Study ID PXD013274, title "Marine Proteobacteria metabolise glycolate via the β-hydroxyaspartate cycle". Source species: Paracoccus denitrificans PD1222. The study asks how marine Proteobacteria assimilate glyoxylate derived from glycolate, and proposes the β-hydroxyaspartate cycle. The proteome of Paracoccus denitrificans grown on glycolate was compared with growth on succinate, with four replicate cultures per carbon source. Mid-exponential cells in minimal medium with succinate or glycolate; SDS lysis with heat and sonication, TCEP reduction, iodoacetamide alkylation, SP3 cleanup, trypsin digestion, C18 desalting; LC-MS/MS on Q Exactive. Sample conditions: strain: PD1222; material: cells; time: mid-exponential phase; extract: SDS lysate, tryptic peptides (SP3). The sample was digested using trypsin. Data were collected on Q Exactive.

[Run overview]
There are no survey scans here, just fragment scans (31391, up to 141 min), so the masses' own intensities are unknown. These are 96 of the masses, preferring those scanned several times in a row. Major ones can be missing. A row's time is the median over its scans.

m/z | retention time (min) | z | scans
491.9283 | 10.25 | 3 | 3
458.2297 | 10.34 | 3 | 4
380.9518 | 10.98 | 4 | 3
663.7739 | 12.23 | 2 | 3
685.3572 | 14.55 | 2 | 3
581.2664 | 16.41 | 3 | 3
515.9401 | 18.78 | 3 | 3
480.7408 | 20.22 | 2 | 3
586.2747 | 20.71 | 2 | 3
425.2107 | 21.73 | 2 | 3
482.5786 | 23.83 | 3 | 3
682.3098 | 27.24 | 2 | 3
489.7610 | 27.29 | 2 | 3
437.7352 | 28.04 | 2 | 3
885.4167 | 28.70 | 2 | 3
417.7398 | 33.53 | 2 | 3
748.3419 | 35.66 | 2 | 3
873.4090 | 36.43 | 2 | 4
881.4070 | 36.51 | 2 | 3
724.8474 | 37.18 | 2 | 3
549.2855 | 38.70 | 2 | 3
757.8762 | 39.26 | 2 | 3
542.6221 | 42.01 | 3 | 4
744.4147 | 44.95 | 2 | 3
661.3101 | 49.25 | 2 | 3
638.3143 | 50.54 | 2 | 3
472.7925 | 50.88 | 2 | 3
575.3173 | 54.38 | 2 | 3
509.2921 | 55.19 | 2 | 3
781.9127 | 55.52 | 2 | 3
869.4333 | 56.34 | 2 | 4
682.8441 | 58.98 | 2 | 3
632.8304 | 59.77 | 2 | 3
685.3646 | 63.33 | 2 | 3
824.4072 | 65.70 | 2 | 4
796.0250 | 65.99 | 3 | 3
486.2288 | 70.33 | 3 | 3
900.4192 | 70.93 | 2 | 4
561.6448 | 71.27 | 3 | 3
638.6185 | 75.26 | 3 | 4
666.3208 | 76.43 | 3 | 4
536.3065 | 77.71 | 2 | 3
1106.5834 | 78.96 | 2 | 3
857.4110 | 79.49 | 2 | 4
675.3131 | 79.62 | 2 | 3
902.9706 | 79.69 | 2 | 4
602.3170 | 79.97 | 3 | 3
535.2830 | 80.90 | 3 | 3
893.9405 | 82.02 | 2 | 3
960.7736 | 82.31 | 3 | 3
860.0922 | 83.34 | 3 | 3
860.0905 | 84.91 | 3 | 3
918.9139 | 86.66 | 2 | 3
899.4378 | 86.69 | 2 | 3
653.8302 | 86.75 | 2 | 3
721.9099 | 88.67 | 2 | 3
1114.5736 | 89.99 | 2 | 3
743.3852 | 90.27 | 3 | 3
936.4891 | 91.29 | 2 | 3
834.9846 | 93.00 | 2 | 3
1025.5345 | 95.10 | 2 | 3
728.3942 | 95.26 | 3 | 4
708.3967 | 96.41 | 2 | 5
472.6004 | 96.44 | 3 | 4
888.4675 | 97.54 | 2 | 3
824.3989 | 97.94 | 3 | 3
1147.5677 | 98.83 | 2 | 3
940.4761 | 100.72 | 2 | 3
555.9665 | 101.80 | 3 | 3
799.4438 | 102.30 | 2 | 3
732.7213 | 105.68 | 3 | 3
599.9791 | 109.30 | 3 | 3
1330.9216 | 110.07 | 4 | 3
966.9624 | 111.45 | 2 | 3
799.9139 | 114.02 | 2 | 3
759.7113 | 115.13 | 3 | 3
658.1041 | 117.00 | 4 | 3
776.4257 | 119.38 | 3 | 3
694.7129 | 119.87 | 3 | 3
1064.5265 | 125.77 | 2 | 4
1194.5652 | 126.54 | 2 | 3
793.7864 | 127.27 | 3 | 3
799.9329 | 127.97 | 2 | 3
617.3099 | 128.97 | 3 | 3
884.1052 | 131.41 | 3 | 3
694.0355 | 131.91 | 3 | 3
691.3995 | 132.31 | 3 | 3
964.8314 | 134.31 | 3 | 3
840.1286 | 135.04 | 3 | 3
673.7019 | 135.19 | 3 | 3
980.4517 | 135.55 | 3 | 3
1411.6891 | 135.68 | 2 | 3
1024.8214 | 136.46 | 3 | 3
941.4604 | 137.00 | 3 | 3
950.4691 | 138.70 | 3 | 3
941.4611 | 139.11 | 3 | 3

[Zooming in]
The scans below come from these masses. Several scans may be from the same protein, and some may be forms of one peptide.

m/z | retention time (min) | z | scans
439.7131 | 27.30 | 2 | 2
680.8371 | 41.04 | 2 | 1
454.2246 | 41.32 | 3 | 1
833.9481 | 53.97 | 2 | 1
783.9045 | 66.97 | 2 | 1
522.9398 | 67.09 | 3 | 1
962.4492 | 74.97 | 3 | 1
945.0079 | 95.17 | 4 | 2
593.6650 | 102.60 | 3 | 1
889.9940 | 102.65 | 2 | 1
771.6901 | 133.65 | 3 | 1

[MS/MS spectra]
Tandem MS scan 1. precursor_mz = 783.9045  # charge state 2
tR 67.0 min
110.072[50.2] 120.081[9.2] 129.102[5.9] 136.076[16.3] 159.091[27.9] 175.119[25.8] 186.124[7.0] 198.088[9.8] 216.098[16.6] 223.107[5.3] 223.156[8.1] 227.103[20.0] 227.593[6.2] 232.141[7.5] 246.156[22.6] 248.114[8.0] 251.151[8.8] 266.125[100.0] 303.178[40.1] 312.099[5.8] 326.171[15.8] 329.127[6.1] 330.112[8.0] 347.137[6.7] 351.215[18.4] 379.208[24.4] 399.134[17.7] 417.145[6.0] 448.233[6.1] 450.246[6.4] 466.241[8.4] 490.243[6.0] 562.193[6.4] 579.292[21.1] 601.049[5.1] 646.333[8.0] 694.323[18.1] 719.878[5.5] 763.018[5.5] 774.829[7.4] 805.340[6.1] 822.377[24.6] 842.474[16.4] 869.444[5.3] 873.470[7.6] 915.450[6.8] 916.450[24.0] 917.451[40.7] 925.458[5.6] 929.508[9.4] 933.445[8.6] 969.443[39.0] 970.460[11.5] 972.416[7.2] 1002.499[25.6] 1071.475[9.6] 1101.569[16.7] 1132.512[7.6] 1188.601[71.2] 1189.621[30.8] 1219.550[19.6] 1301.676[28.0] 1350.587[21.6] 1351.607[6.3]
Peak annotations: 175.12 -> y1, 490.24 -> y3, 646.33 -> y5, 1002.50 -> y8, 1101.57 -> y9, 1188.60 -> y10, 1301.68 -> y11, 719.88 -> y12++, 266.13 -> b3, 379.21 -> b4, 466.24 -> b5, 248.11 -> b3-H2O, 448.23 -> b5-H2O, 351.22 -> a4, 110.07 -> Imm-H, 159.09 -> Imm-W
Matches: {"AGHLSVENLGVWER": "almost certain"}

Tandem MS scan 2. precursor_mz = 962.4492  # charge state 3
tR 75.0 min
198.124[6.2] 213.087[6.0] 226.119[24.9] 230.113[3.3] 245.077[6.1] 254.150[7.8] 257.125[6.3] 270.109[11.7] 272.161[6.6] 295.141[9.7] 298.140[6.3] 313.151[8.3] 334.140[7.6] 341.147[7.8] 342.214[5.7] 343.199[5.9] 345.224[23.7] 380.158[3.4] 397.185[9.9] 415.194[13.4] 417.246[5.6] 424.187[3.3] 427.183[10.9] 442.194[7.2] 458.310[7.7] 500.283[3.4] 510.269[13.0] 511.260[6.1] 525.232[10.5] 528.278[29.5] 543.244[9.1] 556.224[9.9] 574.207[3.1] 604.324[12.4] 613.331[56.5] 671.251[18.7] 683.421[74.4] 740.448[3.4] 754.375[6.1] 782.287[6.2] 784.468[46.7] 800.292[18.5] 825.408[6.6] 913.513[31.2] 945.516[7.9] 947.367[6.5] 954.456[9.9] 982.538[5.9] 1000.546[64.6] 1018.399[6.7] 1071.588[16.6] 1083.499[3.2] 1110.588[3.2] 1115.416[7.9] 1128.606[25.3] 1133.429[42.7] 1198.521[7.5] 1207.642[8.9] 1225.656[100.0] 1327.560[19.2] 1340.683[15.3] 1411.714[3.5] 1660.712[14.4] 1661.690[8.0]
Peak annotations: 345.22 -> y3, 458.31 -> y4, 683.42 -> y6, 342.21 -> y6++, 784.47 -> y7, 913.51 -> y8, 1000.55 -> y9, 1071.59 -> y10, 1128.61 -> y11, 1225.66 -> y12, 613.33 -> y12++, 1340.68 -> y13, 1411.71 -> y14, 272.16 -> b3, 343.20 -> b4, 528.28 -> b6, 754.38 -> b8, 825.41 -> b9, 954.46 -> b10, 1083.50 -> b11, 1198.52 -> b12, 1327.56 -> b13, 1660.71 -> b16, 982.54 -> y9-H2O, 1110.59 -> y11-H2O, 1207.64 -> y12-H2O, 604.32 -> y12-H2O++, 254.15 -> b3-H2O, 510.27 -> b6-H2O, 500.28 -> a6, 198.12 -> int QP-CO, 213.09 -> int DP, 226.12 -> int QP, 230.11 -> int SAA, 245.08 -> int ED, 257.13 -> int AGQ, 270.11 -> int DPG, 298.14 -> int PEA, 313.15 -> int PGAS, 334.14 -> int FAD, 341.15 -> int ADPG, 427.18 -> int PEAE, 442.19 -> int PGASE, 543.24 -> int PGASET, 556.22 -> int PEAEE, 671.25 -> int PEAEED
Matches: {"ISAAGQPEAEEDEFADPGASETPQIGLR": "almost certain"}

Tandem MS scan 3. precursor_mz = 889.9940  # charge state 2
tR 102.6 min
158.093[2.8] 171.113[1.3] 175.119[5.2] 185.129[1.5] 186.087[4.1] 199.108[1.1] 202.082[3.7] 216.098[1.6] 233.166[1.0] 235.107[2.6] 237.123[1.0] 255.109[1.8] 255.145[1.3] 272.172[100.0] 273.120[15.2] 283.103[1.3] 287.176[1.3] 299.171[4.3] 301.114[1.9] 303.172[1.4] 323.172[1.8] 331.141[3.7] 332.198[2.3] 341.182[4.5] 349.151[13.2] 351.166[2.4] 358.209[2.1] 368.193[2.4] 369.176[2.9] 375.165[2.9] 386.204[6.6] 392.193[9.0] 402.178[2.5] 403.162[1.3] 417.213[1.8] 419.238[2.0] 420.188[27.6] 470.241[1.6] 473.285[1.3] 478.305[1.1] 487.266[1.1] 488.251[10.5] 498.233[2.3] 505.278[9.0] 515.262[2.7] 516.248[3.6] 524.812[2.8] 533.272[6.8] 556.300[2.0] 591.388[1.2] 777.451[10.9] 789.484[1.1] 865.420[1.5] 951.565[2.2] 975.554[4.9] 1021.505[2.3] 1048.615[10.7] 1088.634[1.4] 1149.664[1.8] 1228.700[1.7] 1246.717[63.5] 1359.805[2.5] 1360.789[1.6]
Peak annotations: 175.12 -> y1, 272.17 -> y2, 951.57 -> y9, 1048.62 -> y10, 524.81 -> y10++, 1149.66 -> y11, 1246.72 -> y12, 1359.81 -> y13, 235.11 -> b2, 349.15 -> b3, 420.19 -> b4, 533.27 -> b5, 158.09 -> y1-NH3, 255.15 -> y2-NH3, 1228.70 -> y12-H2O, 331.14 -> b3-H2O, 402.18 -> b4-H2O, 403.16 -> b4-NH3, 515.26 -> b5-H2O, 516.25 -> b5-NH3, 392.19 -> a4, 505.28 -> a5, 171.11 -> int VA, 185.13 -> int AL, 186.09 -> int NA, 199.11 -> int PT, 202.08 -> int SN, 255.11 -> int SNA-H2O, 273.12 -> int SNA, 299.17 -> int NAL, 386.20 -> int SNAL, 478.31 -> int PPVAL, 591.39 -> int PPVALI
Matches: {"FSNALPTPPVALIADPR": "almost certain"}

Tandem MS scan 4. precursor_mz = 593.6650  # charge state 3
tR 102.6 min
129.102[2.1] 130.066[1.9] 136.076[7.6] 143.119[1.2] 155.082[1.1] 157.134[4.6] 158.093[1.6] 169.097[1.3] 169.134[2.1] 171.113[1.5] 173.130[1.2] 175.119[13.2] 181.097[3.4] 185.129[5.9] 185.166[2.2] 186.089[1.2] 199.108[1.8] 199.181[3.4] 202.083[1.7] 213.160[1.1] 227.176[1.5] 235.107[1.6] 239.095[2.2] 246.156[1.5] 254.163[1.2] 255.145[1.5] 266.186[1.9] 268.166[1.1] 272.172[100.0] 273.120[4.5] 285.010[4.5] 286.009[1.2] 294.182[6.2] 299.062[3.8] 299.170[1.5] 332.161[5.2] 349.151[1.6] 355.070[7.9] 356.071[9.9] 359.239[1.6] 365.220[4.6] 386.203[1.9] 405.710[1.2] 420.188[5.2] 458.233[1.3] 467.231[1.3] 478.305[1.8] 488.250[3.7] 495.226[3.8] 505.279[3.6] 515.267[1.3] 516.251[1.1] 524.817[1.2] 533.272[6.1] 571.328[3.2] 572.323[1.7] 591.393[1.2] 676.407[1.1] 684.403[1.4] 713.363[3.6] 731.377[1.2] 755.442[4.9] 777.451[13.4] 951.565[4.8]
The same neutral mass as scan 3, in a different charge state and at about the same time. Recurring here: that scan's b2, b3, b4, b5, y1, y2, y9 and y10++.
Peak annotations: 175.12 -> y1, 272.17 -> y2, 458.23 -> y4, 684.40 -> y6, 755.44 -> y7, 951.57 -> y9, 524.82 -> y10++, 235.11 -> b2, 349.15 -> b3, 420.19 -> b4, 533.27 -> b5, 731.38 -> b7, 158.09 -> y1-NH3, 254.16 -> y2-H2O, 255.15 -> y2-NH3, 515.27 -> b5-H2O, 516.25 -> b5-NH3, 713.36 -> b7-H2O, 505.28 -> a5, 143.12 -> int VA-CO, 157.13 -> int AL-CO, 171.11 -> int VA, 181.10 -> int PT-H2O, 185.13 -> int AL, 186.09 -> int NA, 199.11 -> int PT, 199.18 -> int LI-CO, 202.08 -> int SN, 227.18 -> int LI, 268.17 -> int PVA, 273.12 -> int SNA, 294.18 -> int PPV, 299.17 -> int NAL, 365.22 -> int PPVA, 386.20 -> int SNAL, 478.31 -> int PPVAL
Matches: {"FSNALPTPPVALIADPR": "almost certain"}

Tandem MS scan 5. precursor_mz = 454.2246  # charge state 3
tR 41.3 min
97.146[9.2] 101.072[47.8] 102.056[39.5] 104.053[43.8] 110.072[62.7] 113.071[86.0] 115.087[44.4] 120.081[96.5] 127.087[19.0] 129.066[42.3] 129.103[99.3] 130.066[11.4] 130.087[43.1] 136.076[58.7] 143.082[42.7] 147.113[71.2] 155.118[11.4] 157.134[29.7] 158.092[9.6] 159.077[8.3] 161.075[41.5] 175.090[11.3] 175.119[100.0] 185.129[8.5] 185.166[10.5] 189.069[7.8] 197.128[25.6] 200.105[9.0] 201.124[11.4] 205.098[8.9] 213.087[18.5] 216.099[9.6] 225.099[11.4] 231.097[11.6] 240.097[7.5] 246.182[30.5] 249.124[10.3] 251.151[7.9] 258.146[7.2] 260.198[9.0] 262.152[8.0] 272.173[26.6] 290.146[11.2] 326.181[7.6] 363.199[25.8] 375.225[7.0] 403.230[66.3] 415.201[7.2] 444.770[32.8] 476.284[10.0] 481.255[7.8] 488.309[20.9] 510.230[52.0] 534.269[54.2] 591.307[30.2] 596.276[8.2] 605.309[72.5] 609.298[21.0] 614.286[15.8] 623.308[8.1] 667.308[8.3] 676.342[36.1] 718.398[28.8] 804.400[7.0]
Peak annotations: 175.12 -> y1, 290.15 -> y2, 403.23 -> y3, 534.27 -> y4, 605.31 -> y5, 676.34 -> y6, 804.40 -> y8, 143.08 -> b2, 614.29 -> b8, 158.09 -> y1-NH3, 596.28 -> b8-H2O, 667.31 -> b9-H2O, 115.09 -> a2, 101.07 -> Imm-Q, 104.05 -> Imm-M
Matches: {"AASQGAAGAAAMLDR": "almost certain"}

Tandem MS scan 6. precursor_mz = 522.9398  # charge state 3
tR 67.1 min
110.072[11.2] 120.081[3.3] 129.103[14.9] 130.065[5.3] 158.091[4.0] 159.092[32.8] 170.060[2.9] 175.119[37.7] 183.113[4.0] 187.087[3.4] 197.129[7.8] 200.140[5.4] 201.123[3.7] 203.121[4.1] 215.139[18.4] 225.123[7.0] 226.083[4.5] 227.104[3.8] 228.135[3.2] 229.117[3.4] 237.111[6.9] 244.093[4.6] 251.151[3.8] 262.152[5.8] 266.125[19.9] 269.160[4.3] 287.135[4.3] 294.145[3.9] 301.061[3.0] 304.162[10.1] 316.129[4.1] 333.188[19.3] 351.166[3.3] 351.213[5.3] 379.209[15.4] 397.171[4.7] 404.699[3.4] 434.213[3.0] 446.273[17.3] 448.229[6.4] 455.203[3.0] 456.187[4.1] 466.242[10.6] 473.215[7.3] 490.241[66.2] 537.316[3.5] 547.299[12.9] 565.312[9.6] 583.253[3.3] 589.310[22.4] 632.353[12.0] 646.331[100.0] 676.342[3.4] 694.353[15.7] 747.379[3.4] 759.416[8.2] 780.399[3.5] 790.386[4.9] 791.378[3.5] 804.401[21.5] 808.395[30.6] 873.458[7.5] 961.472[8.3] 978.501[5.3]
Same neutral mass as scan 1, at another charge and at about the same time. Recurring here: that scan's b3, b4, b5, y1, y3 and y5.
Peak annotations: 175.12 -> y1, 304.16 -> y2, 490.24 -> y3, 589.31 -> y4, 646.33 -> y5, 759.42 -> y6, 873.46 -> y7, 266.13 -> b3, 379.21 -> b4, 466.24 -> b5, 565.31 -> b6, 694.35 -> b7, 808.40 -> b8, 404.70 -> b8++, 978.50 -> b10, 158.09 -> y1-NH3, 287.14 -> y2-NH3, 473.22 -> y3-NH3, 237.11 -> y3-NH3++, 448.23 -> b5-H2O, 547.30 -> b6-H2O, 676.34 -> b7-H2O, 790.39 -> b8-H2O, 961.47 -> b10-NH3, 351.21 -> a4, 537.32 -> a6, 780.40 -> a8, 183.11 -> int LS-H2O, 200.14 -> int NL-CO, 201.12 -> int LS, 226.08 -> int EN-H2O, 228.14 -> int NL, 229.12 -> int VE, 244.09 -> int EN, 251.15 -> int HL, 316.13 -> int WE, 110.07 -> Imm-H, 159.09 -> Imm-W
Matches: {"AGHLSVENLGVWER": "almost certain"}

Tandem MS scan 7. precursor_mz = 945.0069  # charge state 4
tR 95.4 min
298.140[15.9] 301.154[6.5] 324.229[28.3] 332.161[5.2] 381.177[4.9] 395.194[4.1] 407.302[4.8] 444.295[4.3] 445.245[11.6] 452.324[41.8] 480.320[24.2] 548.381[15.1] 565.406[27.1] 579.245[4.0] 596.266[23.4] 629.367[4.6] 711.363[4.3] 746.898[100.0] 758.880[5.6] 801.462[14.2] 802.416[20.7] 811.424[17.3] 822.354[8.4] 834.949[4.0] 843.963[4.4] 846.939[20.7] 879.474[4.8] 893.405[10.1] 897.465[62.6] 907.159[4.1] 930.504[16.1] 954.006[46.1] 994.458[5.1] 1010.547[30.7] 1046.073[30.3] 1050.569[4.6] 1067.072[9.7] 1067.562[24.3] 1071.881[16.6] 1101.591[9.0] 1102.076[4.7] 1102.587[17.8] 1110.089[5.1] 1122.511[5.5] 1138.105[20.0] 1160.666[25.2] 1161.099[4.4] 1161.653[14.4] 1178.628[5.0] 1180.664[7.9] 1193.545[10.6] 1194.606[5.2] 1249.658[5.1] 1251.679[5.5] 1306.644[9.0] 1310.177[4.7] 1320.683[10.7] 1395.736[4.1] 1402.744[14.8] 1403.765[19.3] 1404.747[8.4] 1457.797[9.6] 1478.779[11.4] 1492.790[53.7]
Peak annotations: 444.30 -> y4, 801.46 -> y7, 930.50 -> y8, 1067.56 -> y9, 1251.68 -> y11, 1395.74 -> y13, 1492.79 -> y14, 746.90 -> y14++, 811.42 -> y15++, 846.94 -> y16++, 897.47 -> y17++, 954.01 -> y18++, 1010.55 -> y19++, 1046.07 -> y20++, 1110.09 -> y21++, 452.32 -> b4, 565.41 -> b5, 1160.67 -> b11, 629.37 -> b12++, 1457.80 -> b14, 843.96 -> b16++, 879.47 -> b17++, 802.42 -> y15-H2O++, 1101.59 -> y21-NH3++, 548.38 -> b5-NH3, 834.95 -> b16-H2O++, 298.14 -> int PEA, 301.15 -> int ATQ, 324.23 -> int PLL, 395.19 -> int PPEA, 596.27 -> int PPEASN
Matches: {"LKPLLPPEASNPEATQALLTAEPGSALHETQQGLVR": "almost certain"}

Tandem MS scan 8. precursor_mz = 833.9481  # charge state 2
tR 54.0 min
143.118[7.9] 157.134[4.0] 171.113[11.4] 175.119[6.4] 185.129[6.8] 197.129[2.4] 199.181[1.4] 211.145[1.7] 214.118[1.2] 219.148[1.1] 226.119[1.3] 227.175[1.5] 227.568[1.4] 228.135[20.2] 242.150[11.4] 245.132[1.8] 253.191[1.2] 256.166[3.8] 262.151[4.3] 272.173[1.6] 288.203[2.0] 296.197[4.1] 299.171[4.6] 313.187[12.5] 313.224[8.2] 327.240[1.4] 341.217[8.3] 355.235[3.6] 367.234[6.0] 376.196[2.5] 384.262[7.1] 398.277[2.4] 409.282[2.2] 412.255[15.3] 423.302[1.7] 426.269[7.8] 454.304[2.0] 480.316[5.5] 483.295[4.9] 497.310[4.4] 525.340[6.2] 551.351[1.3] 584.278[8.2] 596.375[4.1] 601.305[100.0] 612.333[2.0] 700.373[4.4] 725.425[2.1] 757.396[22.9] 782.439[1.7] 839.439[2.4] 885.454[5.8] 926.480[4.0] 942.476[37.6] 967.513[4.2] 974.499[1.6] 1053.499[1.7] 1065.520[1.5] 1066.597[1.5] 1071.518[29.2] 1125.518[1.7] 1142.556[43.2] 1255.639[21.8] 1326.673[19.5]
Peak annotations: 175.12 -> y1, 262.15 -> y2, 376.20 -> y3, 601.31 -> y5, 700.37 -> y6, 757.40 -> y7, 885.45 -> y8, 942.48 -> y9, 1071.52 -> y10, 1142.56 -> y11, 1255.64 -> y12, 1326.67 -> y13, 171.11 -> b2, 228.14 -> b3, 341.22 -> b4, 412.26 -> b5, 525.34 -> b6, 596.38 -> b7, 725.43 -> b8, 782.44 -> b9, 967.51 -> b11, 1066.60 -> b12, 584.28 -> y5-NH3, 1053.50 -> y10-H2O, 1125.52 -> y11-NH3, 143.12 -> a2, 313.22 -> a4, 384.26 -> a5, 157.13 -> int LA-CO, 185.13 -> int LA, 197.13 -> int VP, 226.12 -> int PQ, 242.15 -> int GLA, 256.17 -> int ALA, 355.24 -> int GLAL
Matches: {"AVGLALAEGQGVPQNSR": "almost certain"}

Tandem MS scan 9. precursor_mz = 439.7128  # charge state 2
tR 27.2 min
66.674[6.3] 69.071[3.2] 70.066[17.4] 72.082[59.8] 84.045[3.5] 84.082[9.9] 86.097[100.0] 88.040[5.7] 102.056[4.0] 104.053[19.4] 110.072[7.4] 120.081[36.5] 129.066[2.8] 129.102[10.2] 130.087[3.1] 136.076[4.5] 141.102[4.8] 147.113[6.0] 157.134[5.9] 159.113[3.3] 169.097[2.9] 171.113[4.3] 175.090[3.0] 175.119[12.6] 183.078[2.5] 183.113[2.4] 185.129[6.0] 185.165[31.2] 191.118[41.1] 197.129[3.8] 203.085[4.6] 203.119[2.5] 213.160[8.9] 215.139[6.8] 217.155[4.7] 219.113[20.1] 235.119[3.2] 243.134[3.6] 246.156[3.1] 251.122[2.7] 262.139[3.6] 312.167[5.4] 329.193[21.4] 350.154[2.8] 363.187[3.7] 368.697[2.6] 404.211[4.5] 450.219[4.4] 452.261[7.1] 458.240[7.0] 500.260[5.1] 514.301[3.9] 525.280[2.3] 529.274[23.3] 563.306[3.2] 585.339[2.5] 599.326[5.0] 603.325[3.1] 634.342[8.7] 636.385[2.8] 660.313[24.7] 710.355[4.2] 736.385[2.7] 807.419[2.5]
Peak annotations: 175.12 -> y1, 329.19 -> y3, 458.24 -> y4, 529.27 -> y5, 660.31 -> y6, 219.11 -> b2, 350.15 -> b3, 312.17 -> y3-NH3, 191.12 -> a2, 70.07 -> Imm-P, 84.05 -> Imm-E-H2O, 102.06 -> Imm-E, 104.05 -> Imm-M, 120.08 -> Imm-F
Matches: {"AFMAEPGR": "almost certain"}

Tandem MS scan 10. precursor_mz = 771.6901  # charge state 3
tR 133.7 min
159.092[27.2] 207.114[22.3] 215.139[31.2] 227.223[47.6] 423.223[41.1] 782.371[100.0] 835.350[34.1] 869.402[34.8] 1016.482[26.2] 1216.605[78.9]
Peak annotations: 423.22 -> y3, 782.37 -> y6, 869.40 -> y7, 1016.48 -> y8, 1216.61 -> y10, 835.35 -> b8, 215.14 -> a2
Matches: {"IEGSADFDYVSLFSPDFFEK": "highly likely"}

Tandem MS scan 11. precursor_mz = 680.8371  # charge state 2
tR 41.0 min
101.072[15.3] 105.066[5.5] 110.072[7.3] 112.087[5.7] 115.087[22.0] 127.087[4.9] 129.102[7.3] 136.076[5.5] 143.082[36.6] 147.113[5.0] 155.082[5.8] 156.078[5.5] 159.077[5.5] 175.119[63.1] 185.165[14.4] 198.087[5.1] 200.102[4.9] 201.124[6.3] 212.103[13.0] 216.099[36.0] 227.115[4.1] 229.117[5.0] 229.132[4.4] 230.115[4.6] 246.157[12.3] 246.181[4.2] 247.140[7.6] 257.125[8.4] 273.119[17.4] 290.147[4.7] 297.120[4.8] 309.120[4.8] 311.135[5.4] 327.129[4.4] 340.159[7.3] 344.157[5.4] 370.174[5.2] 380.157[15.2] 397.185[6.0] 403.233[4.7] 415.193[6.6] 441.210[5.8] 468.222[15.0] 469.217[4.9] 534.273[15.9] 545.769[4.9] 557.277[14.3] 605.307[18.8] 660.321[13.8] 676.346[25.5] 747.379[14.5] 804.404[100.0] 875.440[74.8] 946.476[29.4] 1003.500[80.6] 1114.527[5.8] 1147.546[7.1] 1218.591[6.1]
Same neutral mass as scan 5, in a different charge state and at about the same time. The peaks in common include scan 5's b2, y1, y2, y3, y4, y5, y6 and y8.
Peak annotations: 175.12 -> y1, 290.15 -> y2, 403.23 -> y3, 534.27 -> y4, 605.31 -> y5, 676.35 -> y6, 747.38 -> y7, 804.40 -> y8, 875.44 -> y9, 946.48 -> y10, 1003.50 -> y11, 1218.59 -> y13, 143.08 -> b2, 230.12 -> b3, 415.19 -> b5, 273.12 -> y2-NH3, 1114.53 -> y12-NH3, 212.10 -> b3-H2O, 340.16 -> b4-H2O, 397.19 -> b5-H2O, 468.22 -> b6-H2O, 115.09 -> a2, 159.08 -> int AS, 198.09 -> int SQ-H2O, 200.10 -> int GAA, 201.12 -> int LD-CO, 216.10 -> int SQ, 229.12 -> int LD, 257.13 -> int QGA, 344.16 -> int ASQG, 101.07 -> Imm-Q, 112.09 -> Imm-R-NH3
Matches: {"AASQGAAGAAAMLDR": "almost certain"}

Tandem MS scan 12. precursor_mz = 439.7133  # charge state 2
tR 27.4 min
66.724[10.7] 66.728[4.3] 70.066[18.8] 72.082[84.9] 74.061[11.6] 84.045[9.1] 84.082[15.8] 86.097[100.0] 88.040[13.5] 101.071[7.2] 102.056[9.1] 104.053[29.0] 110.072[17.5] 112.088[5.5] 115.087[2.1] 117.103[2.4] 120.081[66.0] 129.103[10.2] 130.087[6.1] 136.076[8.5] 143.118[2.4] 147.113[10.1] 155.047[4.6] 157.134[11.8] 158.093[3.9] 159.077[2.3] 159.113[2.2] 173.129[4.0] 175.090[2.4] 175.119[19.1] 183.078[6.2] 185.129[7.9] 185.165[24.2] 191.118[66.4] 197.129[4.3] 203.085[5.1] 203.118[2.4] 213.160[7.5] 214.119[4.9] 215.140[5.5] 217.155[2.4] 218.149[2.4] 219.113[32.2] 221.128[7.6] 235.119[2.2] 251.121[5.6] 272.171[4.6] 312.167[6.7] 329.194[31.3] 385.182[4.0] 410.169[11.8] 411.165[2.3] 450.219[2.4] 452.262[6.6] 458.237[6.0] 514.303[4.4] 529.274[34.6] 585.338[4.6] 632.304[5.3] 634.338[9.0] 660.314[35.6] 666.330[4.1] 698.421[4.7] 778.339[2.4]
The same precursor as scan 9 and at about the same time. Recurring here: scan 9's b2, y1, y3, y4, y5 and y6.
Peak annotations: 175.12 -> y1, 329.19 -> y3, 458.24 -> y4, 529.27 -> y5, 660.31 -> y6, 219.11 -> b2, 158.09 -> y1-NH3, 312.17 -> y3-NH3, 191.12 -> a2, 175.09 -> int MA-CO, 203.09 -> int MA, 70.07 -> Imm-P, 84.05 -> Imm-E-H2O, 102.06 -> Imm-E, 104.05 -> Imm-M, 112.09 -> Imm-R-NH3, 120.08 -> Imm-F
Matches: {"AFMAEPGR": "almost certain"}

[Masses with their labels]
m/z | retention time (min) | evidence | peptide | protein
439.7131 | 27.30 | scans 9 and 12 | AFMAEPGR | Sel1 domain protein repeat-containing protein (A1BBB2)
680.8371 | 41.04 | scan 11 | AASQGAAGAAAMLDR | Sel1 domain protein repeat-containing protein (A1BBB2)
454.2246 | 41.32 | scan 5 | AASQGAAGAAAMLDR | Sel1 domain protein repeat-containing protein (A1BBB2)
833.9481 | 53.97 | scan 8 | AVGLALAEGQGVPQNSR | Sel1 domain protein repeat-containing protein (A1BBB2)
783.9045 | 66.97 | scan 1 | AGHLSVENLGVWER | Sel1 domain protein repeat-containing protein (A1BBB2)
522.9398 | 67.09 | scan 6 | AGHLSVENLGVWER | Sel1 domain protein repeat-containing protein (A1BBB2)
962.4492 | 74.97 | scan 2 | ISAAGQPEAEEDEFADPGASETPQIGLR | Sel1 domain protein repeat-containing protein (A1BBB2)
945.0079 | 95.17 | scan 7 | LKPLLPPEASNPEATQALLTAEPGSALHETQQGLVR | Sel1 domain protein repeat-containing protein (A1BBB2)
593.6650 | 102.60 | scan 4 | FSNALPTPPVALIADPR | Sel1 domain protein repeat-containing protein (A1BBB2)
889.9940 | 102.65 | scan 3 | FSNALPTPPVALIADPR | Sel1 domain protein repeat-containing protein (A1BBB2)
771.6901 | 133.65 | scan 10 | IEGSADFDYVSLFSPDFFEK | Sel1 domain protein repeat-containing protein (A1BBB2)

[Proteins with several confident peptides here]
- Scans 1, 2, 3, 4, 5, 6, 7, 8, 9, 10, 11 and 12: 8 peptides of Sel1 domain protein repeat-containing protein (Pden_4745, A1BBB2). These scans cover residues 171-218, 223-272, 276-283, 315-331, 338-354 and 392-406 of its 519 residues.